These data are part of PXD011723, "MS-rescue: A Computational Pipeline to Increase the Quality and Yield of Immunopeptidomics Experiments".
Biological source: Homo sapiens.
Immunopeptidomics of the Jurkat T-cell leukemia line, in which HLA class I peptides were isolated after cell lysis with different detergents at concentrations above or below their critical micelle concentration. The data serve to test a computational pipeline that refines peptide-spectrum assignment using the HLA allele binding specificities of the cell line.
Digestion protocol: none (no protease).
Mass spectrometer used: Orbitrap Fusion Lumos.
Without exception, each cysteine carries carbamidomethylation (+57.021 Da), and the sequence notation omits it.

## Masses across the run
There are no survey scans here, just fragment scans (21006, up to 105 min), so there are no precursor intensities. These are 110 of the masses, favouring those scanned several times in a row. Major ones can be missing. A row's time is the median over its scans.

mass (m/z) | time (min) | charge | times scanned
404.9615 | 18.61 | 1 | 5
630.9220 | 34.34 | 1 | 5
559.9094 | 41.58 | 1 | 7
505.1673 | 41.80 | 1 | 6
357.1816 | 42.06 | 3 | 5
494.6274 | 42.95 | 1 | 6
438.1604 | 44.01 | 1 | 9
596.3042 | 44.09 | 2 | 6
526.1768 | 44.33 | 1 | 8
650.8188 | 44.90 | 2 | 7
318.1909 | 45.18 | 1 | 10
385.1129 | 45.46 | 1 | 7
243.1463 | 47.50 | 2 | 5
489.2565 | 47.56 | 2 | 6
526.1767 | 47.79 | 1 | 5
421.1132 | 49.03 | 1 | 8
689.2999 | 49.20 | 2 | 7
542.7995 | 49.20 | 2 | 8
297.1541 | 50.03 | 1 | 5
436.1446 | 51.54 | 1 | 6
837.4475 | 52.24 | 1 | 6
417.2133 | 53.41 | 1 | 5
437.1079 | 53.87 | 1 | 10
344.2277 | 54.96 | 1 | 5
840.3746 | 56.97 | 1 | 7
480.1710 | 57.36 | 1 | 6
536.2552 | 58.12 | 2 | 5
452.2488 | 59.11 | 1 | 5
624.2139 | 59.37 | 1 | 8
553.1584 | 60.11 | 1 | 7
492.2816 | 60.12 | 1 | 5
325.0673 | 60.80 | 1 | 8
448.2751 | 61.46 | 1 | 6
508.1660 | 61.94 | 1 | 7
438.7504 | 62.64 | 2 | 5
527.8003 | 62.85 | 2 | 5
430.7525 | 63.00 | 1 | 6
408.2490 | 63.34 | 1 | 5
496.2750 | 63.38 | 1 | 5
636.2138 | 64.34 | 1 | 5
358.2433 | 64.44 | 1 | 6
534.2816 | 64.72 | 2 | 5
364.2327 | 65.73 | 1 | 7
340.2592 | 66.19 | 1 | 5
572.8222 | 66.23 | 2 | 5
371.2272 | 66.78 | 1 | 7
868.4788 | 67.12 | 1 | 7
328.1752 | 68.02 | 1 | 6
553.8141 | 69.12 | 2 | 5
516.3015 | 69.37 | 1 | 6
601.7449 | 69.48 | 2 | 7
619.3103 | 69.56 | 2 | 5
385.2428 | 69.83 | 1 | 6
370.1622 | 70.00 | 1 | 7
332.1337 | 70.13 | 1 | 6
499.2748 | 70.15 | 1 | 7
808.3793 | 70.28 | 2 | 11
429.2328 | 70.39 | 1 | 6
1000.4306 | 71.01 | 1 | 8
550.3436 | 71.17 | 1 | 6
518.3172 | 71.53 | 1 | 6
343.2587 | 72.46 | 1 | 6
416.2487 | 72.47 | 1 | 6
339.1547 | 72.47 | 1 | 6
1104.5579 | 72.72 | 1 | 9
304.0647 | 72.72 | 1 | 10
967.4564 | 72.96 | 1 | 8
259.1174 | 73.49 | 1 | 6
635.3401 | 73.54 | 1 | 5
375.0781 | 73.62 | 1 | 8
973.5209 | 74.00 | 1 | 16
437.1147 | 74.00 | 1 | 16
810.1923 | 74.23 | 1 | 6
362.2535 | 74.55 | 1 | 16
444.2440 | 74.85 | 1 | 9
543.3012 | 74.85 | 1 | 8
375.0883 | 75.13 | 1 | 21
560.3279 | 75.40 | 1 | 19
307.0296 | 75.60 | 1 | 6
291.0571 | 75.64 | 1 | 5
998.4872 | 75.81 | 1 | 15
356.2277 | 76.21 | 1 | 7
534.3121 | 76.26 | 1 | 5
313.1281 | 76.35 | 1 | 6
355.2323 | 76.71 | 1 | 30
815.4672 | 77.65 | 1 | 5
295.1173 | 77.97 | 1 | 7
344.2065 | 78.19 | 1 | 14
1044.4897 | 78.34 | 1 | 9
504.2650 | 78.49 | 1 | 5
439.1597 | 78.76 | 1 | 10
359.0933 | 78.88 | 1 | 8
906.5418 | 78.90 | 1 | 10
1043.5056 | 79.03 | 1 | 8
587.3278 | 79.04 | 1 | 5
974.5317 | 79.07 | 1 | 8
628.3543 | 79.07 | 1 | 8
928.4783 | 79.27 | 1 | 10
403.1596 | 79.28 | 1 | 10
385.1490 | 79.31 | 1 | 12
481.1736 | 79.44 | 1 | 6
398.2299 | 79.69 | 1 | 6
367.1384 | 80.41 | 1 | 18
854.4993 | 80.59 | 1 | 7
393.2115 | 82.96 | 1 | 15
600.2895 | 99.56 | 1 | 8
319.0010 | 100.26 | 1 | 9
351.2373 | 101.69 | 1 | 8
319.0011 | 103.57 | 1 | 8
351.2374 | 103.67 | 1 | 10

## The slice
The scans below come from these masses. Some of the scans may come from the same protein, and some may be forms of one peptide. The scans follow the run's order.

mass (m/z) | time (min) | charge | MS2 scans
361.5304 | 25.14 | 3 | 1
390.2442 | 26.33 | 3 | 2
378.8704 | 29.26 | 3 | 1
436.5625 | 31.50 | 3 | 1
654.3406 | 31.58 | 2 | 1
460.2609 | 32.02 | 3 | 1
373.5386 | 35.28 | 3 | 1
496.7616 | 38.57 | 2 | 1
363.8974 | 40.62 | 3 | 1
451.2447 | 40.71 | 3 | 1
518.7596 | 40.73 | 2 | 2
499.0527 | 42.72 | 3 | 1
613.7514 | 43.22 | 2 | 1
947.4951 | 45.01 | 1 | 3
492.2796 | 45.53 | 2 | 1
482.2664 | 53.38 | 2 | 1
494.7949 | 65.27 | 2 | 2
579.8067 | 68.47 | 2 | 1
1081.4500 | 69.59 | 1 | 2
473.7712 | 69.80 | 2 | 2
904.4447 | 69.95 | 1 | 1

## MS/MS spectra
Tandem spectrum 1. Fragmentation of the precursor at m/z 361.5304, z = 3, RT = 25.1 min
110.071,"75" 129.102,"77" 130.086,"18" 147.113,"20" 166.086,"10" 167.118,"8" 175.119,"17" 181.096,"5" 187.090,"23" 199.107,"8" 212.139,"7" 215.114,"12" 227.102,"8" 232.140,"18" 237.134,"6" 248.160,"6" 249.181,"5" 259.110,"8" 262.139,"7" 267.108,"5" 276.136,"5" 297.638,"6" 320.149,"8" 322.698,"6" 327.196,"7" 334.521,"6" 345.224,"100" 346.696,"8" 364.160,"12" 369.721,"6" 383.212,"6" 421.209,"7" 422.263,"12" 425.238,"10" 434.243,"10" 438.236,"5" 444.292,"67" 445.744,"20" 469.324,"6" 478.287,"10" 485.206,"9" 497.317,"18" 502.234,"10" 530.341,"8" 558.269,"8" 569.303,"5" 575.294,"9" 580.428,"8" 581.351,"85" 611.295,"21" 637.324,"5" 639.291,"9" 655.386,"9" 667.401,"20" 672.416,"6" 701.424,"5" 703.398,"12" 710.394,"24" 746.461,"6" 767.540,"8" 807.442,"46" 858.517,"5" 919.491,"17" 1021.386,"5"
Fragment ions: 175.12: y1, 232.14: y2, 345.22: y3, 444.29: y4, 581.35: y5, 710.39: y6, 807.44: y7, 276.14: b2, 502.23: b4, 639.29: b5, 320.15: b5++, 215.11: y2-NH3, 346.70: y6-H2O++, 212.14: b2-CH4SO, 259.11: b2-NH3, 438.24: b4-CH4SO, 485.21: b4-NH3, 575.29: b5-CH4SO, 611.30: a5, 199.11: int PE-CO, 227.10: int PE, 237.13: int HV, 267.11: int EH, 364.16: int PEH, 110.07: Imm-H
Leading candidate: KM(+15.99)PEHVLGR (confident, 99%)

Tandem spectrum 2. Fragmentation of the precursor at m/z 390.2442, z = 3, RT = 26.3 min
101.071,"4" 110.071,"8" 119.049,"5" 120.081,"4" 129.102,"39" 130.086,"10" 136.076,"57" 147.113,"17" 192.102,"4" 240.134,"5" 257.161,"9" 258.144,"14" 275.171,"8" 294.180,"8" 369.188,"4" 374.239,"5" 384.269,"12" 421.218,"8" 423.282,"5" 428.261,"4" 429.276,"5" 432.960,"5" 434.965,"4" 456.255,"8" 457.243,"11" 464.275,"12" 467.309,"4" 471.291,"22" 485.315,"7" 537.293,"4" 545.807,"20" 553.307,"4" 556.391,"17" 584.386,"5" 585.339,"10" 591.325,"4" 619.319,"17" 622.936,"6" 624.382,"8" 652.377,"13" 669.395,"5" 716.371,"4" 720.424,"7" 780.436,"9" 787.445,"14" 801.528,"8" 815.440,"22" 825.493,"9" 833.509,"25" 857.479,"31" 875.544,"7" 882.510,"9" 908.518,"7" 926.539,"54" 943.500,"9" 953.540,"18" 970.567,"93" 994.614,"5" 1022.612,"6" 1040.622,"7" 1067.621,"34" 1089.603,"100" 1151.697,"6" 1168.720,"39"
Fragment ions: 147.11: y1, 294.18: y2, 457.24: y3, 585.34: y4, 384.27: b3, 485.32: b4, 584.39: b5, 875.54: b7, 1022.61: b8, 129.10: y1-H2O, 130.09: y1-NH3, 994.61: y8-H2O, 120.08: b2-NH3++, 467.31: b4-H2O, 556.39: a5, 1168.72: precursor, 136.08: Imm-Y
Leading candidate: RVKTVKYFK (confident, 99%)

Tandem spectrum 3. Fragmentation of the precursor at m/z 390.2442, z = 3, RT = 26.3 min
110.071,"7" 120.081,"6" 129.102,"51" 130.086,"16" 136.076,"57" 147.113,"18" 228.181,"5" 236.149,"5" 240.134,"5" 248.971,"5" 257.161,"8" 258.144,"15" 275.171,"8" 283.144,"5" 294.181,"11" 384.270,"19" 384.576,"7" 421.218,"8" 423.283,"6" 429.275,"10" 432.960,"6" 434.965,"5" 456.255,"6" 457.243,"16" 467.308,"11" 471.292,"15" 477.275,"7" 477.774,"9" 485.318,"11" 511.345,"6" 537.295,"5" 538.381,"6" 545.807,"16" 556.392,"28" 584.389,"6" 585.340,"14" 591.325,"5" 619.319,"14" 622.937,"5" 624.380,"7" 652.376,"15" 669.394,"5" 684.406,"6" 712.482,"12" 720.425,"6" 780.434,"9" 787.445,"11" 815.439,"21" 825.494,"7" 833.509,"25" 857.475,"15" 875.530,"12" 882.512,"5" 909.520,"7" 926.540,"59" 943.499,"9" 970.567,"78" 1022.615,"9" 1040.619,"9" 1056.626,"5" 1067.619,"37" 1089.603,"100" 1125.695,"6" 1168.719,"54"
Same precursor as scan 2 and at about the same time. Shared peaks include that scan's b3, b4, b5, b8, y1, y2, y3 and y4.
Fragment ions: 147.11: y1, 294.18: y2, 457.24: y3, 585.34: y4, 684.41: y5, 384.27: b3, 485.32: b4, 584.39: b5, 712.48: b6, 1022.62: b8, 129.10: y1-H2O, 130.09: y1-NH3, 120.08: b2-NH3++, 467.31: b4-H2O, 429.28: b7-H2O++, 228.18: a2, 556.39: a5, 1168.72: precursor, 136.08: Imm-Y
Leading candidate: RVKTVKYFK (confident, 99%)

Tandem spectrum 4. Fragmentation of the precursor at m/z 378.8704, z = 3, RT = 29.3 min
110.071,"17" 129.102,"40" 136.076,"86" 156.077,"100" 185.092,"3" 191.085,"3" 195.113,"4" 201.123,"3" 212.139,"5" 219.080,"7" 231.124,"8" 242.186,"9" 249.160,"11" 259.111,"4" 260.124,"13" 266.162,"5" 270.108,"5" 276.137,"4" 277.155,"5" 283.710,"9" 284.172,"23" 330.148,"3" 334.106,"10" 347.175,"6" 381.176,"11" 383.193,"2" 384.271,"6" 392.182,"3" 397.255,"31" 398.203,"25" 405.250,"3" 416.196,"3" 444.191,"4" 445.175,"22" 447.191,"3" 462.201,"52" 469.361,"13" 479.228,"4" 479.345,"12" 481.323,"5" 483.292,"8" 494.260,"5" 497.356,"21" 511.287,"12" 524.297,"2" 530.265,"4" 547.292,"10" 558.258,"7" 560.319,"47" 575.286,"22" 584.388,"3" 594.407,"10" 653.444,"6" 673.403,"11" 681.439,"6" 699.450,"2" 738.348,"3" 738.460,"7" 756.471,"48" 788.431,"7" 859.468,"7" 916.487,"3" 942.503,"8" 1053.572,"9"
Fragment ions: 156.08: y1, 284.17: y2, 397.26: y3, 560.32: y4, 673.40: y5, 788.43: y6, 859.47: y7, 276.14: b2, 347.18: b3, 462.20: b4, 575.29: b5, 738.35: b6, 266.16: y2-H2O, 942.50: y8-CH4SO, 212.14: b2-CH4SO, 259.11: b2-NH3, 330.15: b3-NH3, 398.20: b4-CH4SO, 444.19: b4-H2O, 445.18: b4-NH3, 511.29: b5-CH4SO, 558.26: b5-NH3, 547.29: a5, 191.09: int M(+15.99)A-CO, 219.08: int M(+15.99)A, 242.19: int LK, 249.16: int IY-CO, 277.16: int IY, 334.11: int M(+15.99)AD, 392.18: int DIY, 405.25: int YLK, 447.19: int M(+15.99)ADI, 110.07: Imm-H, 136.08: Imm-Y
Leading candidate: KM(+15.99)ADIYLKH (confident, 99%)

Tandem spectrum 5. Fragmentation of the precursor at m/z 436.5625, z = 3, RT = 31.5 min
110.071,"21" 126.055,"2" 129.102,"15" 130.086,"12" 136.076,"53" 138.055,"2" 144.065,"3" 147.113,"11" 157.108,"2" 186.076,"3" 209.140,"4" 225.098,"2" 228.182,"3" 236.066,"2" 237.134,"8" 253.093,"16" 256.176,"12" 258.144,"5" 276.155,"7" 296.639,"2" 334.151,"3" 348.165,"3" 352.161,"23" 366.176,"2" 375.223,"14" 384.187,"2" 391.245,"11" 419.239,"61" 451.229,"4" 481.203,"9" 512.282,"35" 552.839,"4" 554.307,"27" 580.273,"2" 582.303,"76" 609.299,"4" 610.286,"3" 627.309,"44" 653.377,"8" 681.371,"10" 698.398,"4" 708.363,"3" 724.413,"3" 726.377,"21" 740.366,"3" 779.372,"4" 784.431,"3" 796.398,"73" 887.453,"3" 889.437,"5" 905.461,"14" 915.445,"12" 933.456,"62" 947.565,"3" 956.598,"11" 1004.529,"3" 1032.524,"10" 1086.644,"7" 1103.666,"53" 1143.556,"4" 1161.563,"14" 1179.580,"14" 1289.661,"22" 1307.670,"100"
Fragment ions: 147.11: y1, 276.16: y2, 375.22: y3, 512.28: y4, 627.31: y5, 726.38: y6, 889.44: y7, 256.18: b2, 419.24: b3, 582.30: b4, 681.37: b5, 796.40: b6, 933.46: b7, 1032.52: b8, 1161.56: b9, 129.10: y1-H2O, 130.09: y1-NH3, 258.14: y2-H2O, 609.30: y5-H2O, 610.29: y5-NH3, 708.36: y6-H2O, 779.37: b6-NH3, 915.45: b7-H2O, 1143.56: b9-H2O, 228.18: a2, 391.25: a3, 554.31: a4, 653.38: a5, 905.46: a7, 1004.53: a8, 1307.67: precursor, 209.14: int HV-CO, 225.10: int DH-CO, 237.13: int HV, 253.09: int DH, 348.17: int HVE-H2O, 352.16: int VDH, 366.18: int HVE, 451.23: int VDHV, 481.20: int DHVE, 110.07: Imm-H, 136.08: Imm-Y
Leading candidate: RVYYVDHVEK (confident, 99%)

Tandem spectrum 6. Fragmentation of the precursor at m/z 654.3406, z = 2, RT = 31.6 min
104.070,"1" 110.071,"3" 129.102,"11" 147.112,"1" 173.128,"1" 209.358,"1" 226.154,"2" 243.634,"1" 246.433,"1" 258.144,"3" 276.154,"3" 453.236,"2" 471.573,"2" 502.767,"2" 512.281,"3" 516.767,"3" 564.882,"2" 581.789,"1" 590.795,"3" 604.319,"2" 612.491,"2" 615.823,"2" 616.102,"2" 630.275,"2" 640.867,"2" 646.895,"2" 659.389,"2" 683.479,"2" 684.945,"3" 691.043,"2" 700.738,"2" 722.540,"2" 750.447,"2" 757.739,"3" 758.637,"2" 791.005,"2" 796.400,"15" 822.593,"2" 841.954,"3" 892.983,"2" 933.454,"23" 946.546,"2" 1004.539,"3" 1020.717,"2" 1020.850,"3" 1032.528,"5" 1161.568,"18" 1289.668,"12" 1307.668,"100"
Same neutral mass as scan 5, at another charge and at about the same time. Recurring here: scan 5's b6, b7, b8, b9, y1, y2 and y4.
Fragment ions: 147.11: y1, 276.15: y2, 512.28: y4, 796.40: b6, 933.45: b7, 1032.53: b8, 516.77: b8++, 1161.57: b9, 129.10: y1-H2O, 258.14: y2-H2O, 1307.67: precursor, 110.07: Imm-H
Leading candidate: RVYYVDHVEK (fairly confident, 90%)

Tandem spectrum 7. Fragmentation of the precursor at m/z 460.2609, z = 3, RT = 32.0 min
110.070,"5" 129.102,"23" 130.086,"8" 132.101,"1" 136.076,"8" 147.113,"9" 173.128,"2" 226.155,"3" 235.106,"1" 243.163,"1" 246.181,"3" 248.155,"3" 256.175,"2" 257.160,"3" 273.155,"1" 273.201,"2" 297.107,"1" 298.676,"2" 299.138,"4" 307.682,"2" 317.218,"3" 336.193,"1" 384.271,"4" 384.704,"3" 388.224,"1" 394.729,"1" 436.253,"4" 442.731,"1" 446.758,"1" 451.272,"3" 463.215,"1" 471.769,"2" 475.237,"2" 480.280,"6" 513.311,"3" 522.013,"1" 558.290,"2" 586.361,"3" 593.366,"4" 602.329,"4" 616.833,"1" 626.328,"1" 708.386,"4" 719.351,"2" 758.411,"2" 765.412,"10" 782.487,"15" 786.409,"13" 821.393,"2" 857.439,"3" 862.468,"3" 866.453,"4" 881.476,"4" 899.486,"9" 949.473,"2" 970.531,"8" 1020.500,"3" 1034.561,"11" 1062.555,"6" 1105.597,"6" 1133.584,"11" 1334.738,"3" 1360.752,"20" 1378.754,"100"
Fragment ions: 147.11: y1, 246.18: y2, 317.22: y3, 480.28: y4, 593.37: y5, 708.39: y6, 765.41: y7, 866.45: y8, 256.18: b2, 384.27: b3, 513.31: b4, 257.16: b4++, 307.68: b5++, 336.19: b6++, 786.41: b7, 899.49: b8, 1062.56: b9, 1133.58: b10, 616.83: b11++, 129.10: y1-H2O, 130.09: y1-NH3, 1105.60: y10-H2O, 248.16: b4-H2O++, 298.68: b5-H2O++, 384.70: b7-H2O++, 881.48: b8-H2O, 558.29: b10-H2O++, 758.41: a7, 1034.56: a9, 463.22: int DLYA, 136.08: Imm-Y
Leading candidate: RVKETGDLYAVK (confident, 99%)

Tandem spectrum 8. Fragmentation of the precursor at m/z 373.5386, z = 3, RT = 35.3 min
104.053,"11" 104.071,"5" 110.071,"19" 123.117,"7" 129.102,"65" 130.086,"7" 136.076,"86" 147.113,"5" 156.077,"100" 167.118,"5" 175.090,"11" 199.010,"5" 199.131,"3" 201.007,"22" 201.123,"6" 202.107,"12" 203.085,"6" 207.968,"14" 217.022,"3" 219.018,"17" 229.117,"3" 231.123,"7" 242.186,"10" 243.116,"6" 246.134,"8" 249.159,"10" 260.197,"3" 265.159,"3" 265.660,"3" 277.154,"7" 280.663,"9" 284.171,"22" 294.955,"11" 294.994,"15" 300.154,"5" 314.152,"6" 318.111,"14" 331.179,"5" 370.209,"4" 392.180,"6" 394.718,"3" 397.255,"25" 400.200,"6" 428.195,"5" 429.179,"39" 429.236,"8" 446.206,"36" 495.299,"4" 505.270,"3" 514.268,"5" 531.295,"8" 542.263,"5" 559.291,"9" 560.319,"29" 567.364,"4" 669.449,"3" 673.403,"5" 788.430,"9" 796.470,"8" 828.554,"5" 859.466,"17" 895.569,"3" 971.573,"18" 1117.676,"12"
Relative to scan 4, this peptide measures about 16.00 Da lighter. Recurring here: scan 4's y1, y2, y3, y4, y5, y6 and y7. Moved by the same mass: that scan's b3 to 331.18, b4 to 446.21, b5 to 559.29.
Fragment ions: 156.08: y1, 284.17: y2, 397.26: y3, 199.13: y3++, 560.32: y4, 280.66: y4++, 673.40: y5, 788.43: y6, 394.72: y6++, 859.47: y7, 331.18: b3, 446.21: b4, 559.29: b5, 243.12: b2-NH3, 314.15: b3-NH3, 428.20: b4-H2O, 429.18: b4-NH3, 542.26: b5-NH3, 531.30: a5, 175.09: int MA-CO, 201.12: int DI-CO, 203.09: int MA, 229.12: int DI, 242.19: int LK, 249.16: int IY-CO, 277.15: int IY, 300.15: int ADI, 318.11: int MAD, 392.18: int DIY, 104.05: Imm-M, 110.07: Imm-H, 136.08: Imm-Y
Leading candidate: KMADIYLKH (confident, 99%)

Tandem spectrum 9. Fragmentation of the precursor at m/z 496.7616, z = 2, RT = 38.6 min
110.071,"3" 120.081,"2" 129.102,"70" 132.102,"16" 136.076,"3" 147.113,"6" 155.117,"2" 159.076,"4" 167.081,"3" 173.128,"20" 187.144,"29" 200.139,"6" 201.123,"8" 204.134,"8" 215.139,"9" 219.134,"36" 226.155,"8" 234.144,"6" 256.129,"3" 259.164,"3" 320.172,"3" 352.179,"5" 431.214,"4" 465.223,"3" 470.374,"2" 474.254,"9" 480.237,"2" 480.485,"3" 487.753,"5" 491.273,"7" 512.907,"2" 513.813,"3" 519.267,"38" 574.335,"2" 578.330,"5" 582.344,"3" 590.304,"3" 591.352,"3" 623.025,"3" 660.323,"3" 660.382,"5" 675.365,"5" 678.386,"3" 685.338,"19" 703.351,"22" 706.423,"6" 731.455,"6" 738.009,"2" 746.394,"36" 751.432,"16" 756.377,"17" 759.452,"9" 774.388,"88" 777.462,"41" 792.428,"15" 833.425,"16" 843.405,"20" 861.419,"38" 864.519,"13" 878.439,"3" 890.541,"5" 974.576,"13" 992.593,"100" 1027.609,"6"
Fragment ions: 132.10: y1, 219.13: y2, 474.25: y5, 320.17: b2, 519.27: b4, 703.35: b6, 352.18: b6++, 774.39: b7, 861.42: b8, 431.21: b8++, 201.12: y2-H2O, 685.34: b6-H2O, 756.38: b7-H2O, 843.41: b8-H2O, 491.27: a4, 746.39: a7, 833.43: a8, 487.75: precursor-H2O++, 256.13: int PSA, 136.08: Imm-Y
Leading candidate: YRAQPSASL (confident, 99%)

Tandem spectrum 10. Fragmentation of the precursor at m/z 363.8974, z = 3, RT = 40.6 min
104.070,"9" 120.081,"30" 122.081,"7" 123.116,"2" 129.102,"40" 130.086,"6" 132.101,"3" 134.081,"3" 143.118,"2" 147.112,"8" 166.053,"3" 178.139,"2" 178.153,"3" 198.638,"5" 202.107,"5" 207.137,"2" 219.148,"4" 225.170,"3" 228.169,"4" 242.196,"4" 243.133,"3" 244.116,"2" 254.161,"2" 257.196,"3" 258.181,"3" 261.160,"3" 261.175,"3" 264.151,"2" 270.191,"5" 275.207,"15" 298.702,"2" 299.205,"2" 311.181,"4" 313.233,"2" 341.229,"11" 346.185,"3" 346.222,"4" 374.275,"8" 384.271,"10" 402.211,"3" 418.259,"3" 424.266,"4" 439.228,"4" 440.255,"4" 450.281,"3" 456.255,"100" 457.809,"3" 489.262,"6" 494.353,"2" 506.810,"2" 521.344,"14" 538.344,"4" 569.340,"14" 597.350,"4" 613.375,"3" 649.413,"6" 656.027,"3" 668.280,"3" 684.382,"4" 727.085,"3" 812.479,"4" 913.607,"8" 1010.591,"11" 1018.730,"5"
Fragment ions: 147.11: y1, 275.21: y2, 374.28: y3, 521.34: y4, 261.18: y4++, 270.19: b2, 341.23: b3, 456.26: b4, 569.34: b5, 129.10: y1-H2O, 130.09: y1-NH3, 257.20: y2-H2O, 258.18: y2-NH3, 439.23: b4-NH3, 242.20: a2, 313.23: a3, 228.17: int VK, 261.16: int IF, 120.08: Imm-F
Leading candidate: RIADIFVKK (confident, 99%)

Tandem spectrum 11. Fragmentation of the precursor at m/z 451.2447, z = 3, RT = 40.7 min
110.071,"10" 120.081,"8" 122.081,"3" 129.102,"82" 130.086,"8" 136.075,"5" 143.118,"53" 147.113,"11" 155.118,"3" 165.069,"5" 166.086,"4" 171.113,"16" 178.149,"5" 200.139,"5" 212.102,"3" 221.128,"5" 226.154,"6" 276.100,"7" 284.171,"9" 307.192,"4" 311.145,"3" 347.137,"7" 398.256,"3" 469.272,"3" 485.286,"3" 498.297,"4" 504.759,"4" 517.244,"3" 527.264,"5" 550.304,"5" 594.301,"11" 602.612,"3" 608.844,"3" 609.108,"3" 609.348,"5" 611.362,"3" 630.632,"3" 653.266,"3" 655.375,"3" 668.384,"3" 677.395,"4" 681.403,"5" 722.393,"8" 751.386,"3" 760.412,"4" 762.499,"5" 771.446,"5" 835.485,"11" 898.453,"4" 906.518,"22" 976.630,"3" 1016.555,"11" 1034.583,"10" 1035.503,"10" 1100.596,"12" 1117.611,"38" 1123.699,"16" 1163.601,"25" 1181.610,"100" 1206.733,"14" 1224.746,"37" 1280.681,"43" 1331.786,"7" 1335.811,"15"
Fragment ions: 147.11: y1, 284.17: y2, 594.30: y4, 722.39: y5, 835.49: y6, 906.52: y7, 1034.58: y8, 1181.61: y9, 1280.68: y10, 171.11: b2, 517.24: b5, 129.10: y1-H2O, 130.09: y1-NH3, 1117.61: y9-CH4SO, 143.12: a2, 276.10: int M(+15.99)Q, 347.14: int M(+15.99)QA, 110.07: Imm-H, 120.08: Imm-F, 136.08: Imm-Y
Leading candidate: AVM(+15.99)QALKYFHK (confident, 99%)

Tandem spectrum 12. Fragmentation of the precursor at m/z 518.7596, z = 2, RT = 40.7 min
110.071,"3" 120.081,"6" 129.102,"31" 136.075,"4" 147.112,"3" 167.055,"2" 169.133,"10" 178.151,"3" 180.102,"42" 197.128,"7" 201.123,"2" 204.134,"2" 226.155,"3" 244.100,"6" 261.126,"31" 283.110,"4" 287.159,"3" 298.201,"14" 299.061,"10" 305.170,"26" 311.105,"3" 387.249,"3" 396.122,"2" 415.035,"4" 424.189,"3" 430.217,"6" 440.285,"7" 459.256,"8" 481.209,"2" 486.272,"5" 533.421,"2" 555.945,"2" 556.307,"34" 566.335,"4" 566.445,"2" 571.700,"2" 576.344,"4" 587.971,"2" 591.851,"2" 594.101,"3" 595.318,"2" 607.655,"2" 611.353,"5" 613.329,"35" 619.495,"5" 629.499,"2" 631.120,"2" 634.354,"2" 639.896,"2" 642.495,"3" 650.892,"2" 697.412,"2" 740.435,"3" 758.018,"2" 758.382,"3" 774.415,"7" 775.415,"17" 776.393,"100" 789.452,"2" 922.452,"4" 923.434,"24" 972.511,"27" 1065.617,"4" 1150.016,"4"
Fragment ions: 147.11: y1, 204.13: y2, 459.26: y5, 556.31: y6, 613.33: y7, 776.39: y8, 923.43: y9, 261.13: b2, 424.19: b3, 481.21: b4, 129.10: y1-H2O, 595.32: y7-H2O, 758.38: y8-H2O, 197.13: b2-CH4SO, 283.11: int M(+15.99)Y-CO, 311.11: int M(+15.99)Y, 136.08: Imm-Y
Leading candidate: LM(+15.99)YGPPGTGK (confident, 99%)

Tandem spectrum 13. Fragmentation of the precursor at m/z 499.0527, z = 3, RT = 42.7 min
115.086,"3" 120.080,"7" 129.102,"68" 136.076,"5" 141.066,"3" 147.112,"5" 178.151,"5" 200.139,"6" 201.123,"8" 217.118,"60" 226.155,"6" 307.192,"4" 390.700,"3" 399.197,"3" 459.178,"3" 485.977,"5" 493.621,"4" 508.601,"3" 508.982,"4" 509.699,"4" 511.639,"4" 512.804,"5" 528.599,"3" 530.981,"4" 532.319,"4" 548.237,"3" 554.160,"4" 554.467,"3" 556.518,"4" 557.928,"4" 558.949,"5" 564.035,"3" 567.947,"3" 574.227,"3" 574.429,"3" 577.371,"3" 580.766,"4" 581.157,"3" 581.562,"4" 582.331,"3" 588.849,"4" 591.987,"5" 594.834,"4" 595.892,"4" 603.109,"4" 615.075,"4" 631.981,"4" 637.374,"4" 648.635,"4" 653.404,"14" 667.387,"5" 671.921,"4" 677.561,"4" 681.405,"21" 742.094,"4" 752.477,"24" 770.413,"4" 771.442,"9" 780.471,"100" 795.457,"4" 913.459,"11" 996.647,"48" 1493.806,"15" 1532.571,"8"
Fragment ions: -
Leading candidate: no confident match

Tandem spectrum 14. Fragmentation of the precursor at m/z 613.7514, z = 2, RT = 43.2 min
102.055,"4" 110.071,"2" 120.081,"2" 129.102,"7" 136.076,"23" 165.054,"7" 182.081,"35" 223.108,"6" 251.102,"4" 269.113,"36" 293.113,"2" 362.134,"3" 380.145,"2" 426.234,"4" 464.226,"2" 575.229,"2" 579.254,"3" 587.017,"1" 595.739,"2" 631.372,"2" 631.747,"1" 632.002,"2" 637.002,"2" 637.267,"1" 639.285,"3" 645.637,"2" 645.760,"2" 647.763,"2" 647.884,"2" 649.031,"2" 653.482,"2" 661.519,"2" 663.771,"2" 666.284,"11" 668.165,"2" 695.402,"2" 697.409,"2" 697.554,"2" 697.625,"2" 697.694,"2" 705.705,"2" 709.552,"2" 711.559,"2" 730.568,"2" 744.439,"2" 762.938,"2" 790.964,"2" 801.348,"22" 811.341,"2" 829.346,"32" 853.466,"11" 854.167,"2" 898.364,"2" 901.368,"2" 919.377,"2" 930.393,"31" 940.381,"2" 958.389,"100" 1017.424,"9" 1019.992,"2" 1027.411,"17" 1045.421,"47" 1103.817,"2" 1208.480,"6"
Fragment ions: 182.08: y1, 269.11: y2, 919.38: y7, 464.23: b4, 579.25: b5, 666.28: b6, 829.35: b7, 958.39: b8, 1045.42: b9, 251.10: y2-H2O, 380.15: y3-H2O, 901.37: y7-H2O, 811.34: b7-H2O, 940.38: b8-H2O, 1027.41: b9-H2O, 801.35: a7, 930.39: a8, 1017.42: a9, 293.11: int YE, 102.06: Imm-E, 136.08: Imm-Y
Leading candidate: GSYRDSYESY (confident, 99%)

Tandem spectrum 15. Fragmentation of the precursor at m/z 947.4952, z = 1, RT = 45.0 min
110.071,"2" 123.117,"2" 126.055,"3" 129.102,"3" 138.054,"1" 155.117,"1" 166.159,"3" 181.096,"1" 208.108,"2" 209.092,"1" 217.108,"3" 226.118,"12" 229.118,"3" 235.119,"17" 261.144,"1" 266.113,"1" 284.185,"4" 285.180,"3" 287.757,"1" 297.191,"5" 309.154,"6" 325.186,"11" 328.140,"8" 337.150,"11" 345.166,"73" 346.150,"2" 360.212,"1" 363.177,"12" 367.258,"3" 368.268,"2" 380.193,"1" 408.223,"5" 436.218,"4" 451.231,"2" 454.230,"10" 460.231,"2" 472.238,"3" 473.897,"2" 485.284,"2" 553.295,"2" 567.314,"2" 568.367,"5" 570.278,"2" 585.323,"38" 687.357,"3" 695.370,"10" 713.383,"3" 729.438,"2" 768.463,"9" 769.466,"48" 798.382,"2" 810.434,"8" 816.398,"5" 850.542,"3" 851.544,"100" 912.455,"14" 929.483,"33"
Fragment ions: 261.14: y2, 360.21: y3, 585.32: y6, 713.38: y7, 810.43: y8, 235.12: b2, 363.18: b3, 460.23: b4, 687.36: b7, 816.40: b8, 567.31: y6-H2O, 695.37: y7-H2O, 570.28: b6-H2O, 798.38: b8-H2O, 929.48: precursor-H2O, 226.12: int PGA, 325.19: int PGAV, 380.19: int PQPG, 451.23: int PQPGA, 454.23: int PGAVE, 110.07: Imm-H
Leading candidate: HPQPGAVEL (confident, 99%)

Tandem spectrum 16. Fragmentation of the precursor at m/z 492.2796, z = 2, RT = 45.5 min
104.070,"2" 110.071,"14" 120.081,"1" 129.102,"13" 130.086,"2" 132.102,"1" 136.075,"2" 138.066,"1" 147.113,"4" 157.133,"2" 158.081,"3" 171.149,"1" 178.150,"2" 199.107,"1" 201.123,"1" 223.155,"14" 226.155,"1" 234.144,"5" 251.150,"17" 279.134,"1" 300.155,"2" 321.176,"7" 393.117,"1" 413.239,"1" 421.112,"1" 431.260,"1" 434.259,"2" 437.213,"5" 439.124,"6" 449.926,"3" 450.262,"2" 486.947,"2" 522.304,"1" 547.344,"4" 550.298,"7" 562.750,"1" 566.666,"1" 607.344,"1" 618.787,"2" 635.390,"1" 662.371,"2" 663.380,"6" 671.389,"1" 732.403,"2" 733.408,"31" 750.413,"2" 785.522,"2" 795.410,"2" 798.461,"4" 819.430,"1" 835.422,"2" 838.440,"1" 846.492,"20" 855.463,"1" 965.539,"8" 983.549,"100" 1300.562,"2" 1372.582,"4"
Fragment ions: 147.11: y1, 234.14: y2, 321.18: y3, 434.26: y4, 547.34: y5, 662.37: y6, 733.41: y7, 846.49: y8, 251.15: b2, 437.21: b4, 550.30: b5, 663.38: b6, 750.41: b7, 129.10: y1-H2O, 130.09: y1-NH3, 732.40: b7-H2O, 819.43: b8-H2O, 223.16: a2, 522.30: a5, 635.39: a6, 983.55: precursor, 201.12: int LS, 300.16: int LAD, 413.24: int LADI, 110.07: Imm-H
Leading candidate: HLADILSSK (confident, 99%)

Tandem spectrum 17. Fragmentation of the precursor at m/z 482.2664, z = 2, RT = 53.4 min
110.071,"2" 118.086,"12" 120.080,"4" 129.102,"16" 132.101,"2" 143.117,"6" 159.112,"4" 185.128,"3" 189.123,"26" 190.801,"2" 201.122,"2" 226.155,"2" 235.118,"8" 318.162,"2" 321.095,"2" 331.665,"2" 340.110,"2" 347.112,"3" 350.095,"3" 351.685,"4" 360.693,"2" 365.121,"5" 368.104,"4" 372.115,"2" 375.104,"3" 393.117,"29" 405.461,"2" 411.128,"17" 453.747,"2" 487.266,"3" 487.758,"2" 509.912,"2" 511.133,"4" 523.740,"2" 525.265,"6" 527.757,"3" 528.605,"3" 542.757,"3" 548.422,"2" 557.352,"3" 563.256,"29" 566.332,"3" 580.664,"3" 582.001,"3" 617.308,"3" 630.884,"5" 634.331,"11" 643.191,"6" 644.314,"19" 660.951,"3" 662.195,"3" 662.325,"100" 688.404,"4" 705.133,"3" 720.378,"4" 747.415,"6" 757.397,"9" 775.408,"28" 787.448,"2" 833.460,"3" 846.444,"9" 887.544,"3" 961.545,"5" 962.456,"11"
Fragment ions: 118.09: y1, 189.12: y2, 235.12: b2, 563.26: b5, 662.33: b6, 331.67: b6++, 775.41: b7, 846.44: b8, 644.31: b6-H2O, 757.40: b7-H2O, 634.33: a6, 747.42: a7, 185.13: int IA, 525.27: int PVDNV, 110.07: Imm-H
Leading candidate: HPVDNVIAV (confident, 98%)

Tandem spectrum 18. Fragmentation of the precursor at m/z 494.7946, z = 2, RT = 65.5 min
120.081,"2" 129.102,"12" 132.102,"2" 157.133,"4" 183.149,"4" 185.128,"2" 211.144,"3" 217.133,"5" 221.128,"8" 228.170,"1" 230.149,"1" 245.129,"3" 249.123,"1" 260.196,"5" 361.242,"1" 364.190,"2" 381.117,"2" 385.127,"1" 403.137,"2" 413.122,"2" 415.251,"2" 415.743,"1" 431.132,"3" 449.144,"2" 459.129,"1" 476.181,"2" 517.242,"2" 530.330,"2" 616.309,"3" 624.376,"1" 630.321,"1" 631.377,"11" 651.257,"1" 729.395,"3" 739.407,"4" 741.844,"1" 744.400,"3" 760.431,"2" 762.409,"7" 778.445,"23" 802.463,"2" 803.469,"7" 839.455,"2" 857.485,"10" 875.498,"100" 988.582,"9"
Fragment ions: 132.10: y1, 260.20: y2, 530.33: y5, 631.38: y6, 778.45: y7, 875.50: y8, 211.14: b2, 630.32: b6, 729.40: b7, 857.49: b8, 760.43: y7-H2O, 183.15: a2, 988.58: precursor, 217.13: int PF-CO, 221.13: int FT-CO, 228.17: int VK, 245.13: int PF, 249.12: int FT, 517.24: int PFTGN, 616.31: int PFTGNV, 120.08: Imm-F
Leading candidate: IPFTGNVKL (confident, 99%)

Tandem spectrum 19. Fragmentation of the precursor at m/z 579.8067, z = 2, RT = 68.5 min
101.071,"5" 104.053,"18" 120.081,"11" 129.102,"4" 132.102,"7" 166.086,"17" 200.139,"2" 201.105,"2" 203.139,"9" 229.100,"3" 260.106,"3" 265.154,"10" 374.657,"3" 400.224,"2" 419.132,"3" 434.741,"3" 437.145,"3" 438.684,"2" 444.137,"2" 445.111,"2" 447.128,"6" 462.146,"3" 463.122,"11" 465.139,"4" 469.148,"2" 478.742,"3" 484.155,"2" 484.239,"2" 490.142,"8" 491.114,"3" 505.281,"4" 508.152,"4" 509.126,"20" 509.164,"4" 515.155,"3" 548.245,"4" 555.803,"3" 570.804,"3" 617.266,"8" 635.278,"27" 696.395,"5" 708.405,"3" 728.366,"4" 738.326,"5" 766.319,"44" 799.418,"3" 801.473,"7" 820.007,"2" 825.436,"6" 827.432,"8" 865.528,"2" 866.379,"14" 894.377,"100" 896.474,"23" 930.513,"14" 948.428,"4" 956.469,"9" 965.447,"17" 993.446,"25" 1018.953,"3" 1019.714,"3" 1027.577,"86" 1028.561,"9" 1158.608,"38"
Fragment ions: 132.10: y1, 203.14: y2, 801.47: y7, 930.51: y8, 1027.58: y9, 229.10: b2, 728.37: b6, 827.43: b7, 956.47: b8, 478.74: b8++, 505.28: y9-H2O++, 201.11: a2, 570.80: precursor-H2O++, 1158.61: precursor, 484.24: int PEEK, 696.40: int PEEKLV, 104.05: Imm-M
Leading candidate: MPEEKLVEAL (confident, 99%)

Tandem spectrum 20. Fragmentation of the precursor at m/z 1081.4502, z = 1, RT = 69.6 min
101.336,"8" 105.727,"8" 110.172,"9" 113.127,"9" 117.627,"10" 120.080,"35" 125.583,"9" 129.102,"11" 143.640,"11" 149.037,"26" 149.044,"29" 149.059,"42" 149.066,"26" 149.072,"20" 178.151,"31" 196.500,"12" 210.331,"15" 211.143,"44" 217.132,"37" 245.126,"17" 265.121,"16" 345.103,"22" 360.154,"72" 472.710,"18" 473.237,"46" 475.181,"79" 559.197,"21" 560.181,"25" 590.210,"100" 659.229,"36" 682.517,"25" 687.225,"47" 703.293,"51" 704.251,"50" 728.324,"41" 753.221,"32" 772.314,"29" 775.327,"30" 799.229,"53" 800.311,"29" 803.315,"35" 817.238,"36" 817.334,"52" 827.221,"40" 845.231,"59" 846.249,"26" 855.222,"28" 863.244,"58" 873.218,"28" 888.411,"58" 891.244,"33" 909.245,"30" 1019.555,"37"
Fragment ions: 265.12: y2, 211.14: b2, 473.24: b4, 703.29: b6, 817.33: b7, 800.31: b7-NH3, 120.08: Imm-F
Leading candidate: LPFDDDNVM(+15.99) (confident, 99%)

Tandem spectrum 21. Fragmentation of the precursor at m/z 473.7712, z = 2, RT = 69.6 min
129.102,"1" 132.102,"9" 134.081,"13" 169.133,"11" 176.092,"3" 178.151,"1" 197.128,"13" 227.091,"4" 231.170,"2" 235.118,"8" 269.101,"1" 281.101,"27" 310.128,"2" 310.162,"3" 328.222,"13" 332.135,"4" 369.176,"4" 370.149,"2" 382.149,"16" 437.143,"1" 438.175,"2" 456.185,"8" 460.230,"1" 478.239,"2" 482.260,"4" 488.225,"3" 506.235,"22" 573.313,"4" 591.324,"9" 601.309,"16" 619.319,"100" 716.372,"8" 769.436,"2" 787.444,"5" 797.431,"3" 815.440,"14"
Fragment ions: 132.10: y1, 231.17: y2, 328.22: y3, 235.12: b2, 506.24: b5, 619.32: b6, 310.16: b6++, 716.37: b7, 815.44: b8, 332.14: b3-H2O, 488.23: b5-H2O, 601.31: b6-H2O, 797.43: b8-H2O, 478.24: a5, 591.32: a6, 787.44: a8, 169.13: int PV-CO, 197.13: int PV, 369.18: int PDGV, 482.26: int PDGVI
Leading candidate: HPDGVIPVL (confident, 99%)

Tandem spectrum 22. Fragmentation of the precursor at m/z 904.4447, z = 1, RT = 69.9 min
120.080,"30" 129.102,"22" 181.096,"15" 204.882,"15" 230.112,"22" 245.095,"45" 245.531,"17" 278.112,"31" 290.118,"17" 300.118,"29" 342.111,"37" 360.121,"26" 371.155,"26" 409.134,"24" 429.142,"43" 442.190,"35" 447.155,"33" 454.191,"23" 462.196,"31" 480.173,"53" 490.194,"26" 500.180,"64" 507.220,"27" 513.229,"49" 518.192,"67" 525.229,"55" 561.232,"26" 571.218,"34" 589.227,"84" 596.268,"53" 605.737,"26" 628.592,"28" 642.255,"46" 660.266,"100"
Fragment ions: 245.10: b2, 360.12: b3, 447.16: b4, 518.19: b5, 589.23: b6, 660.27: b7, 181.10: b2-CH4SO, 429.14: b4-H2O, 454.19: b5-CH4SO, 500.18: b5-H2O, 525.23: b6-CH4SO, 571.22: b6-H2O, 596.27: b7-CH4SO, 642.26: b7-H2O, 490.19: a5, 561.23: a6, 230.11: int SAA, 300.12: int PDS, 371.16: int PDSA, 442.19: int PDSAA, 513.23: int PDSAAA
Leading candidate: M(+15.99)PDSAAALL (confident, 99%)

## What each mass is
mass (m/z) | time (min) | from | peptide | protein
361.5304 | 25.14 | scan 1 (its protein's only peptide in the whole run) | KM(+15.99)PEHVLGR | MAP2K5 (rests on one peptide)
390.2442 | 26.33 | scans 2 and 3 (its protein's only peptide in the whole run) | RVKTVKYFK | GNPDA2 (rests on one peptide)
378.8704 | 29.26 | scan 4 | KM(+15.99)ADIYLKH | TTC21B
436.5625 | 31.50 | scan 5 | RVYYVDHVEK | ITCH
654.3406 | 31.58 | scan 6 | RVYYVDHVEK | ITCH
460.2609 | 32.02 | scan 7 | RVKETGDLYAVK | PRKCH
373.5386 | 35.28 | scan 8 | KMADIYLKH | TTC21B
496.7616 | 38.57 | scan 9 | YRAQPSASL | RBM14
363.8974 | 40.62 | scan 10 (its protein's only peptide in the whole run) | RIADIFVKK | FGD6 (rests on one peptide)
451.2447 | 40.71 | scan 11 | AVM(+15.99)QALKYFHK | LSS
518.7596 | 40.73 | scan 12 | LM(+15.99)YGPPGTGK | PSMC3 (or a close relative)
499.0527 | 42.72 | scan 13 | unknown | -
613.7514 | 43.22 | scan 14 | GSYRDSYESY | RBMX (or a close relative)
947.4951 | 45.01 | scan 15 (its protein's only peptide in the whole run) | HPQPGAVEL | CAD (rests on one peptide)
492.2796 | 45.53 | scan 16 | HLADILSSK | DDX20
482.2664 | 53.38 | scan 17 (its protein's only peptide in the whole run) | HPVDNVIAV | PPP2R2D (rests on one peptide)
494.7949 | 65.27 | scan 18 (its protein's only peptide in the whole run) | IPFTGNVKL | PITHD1 (rests on one peptide)
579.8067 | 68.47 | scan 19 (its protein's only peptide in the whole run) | MPEEKLVEAL | NUDT16L1 (rests on one peptide)
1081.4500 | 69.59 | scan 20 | LPFDDDNVM(+15.99) | MELK
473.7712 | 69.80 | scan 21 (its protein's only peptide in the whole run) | HPDGVIPVL | NDUFS3 (rests on one peptide)
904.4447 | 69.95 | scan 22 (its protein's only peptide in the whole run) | M(+15.99)PDSAAALL | GSDME (rests on one peptide)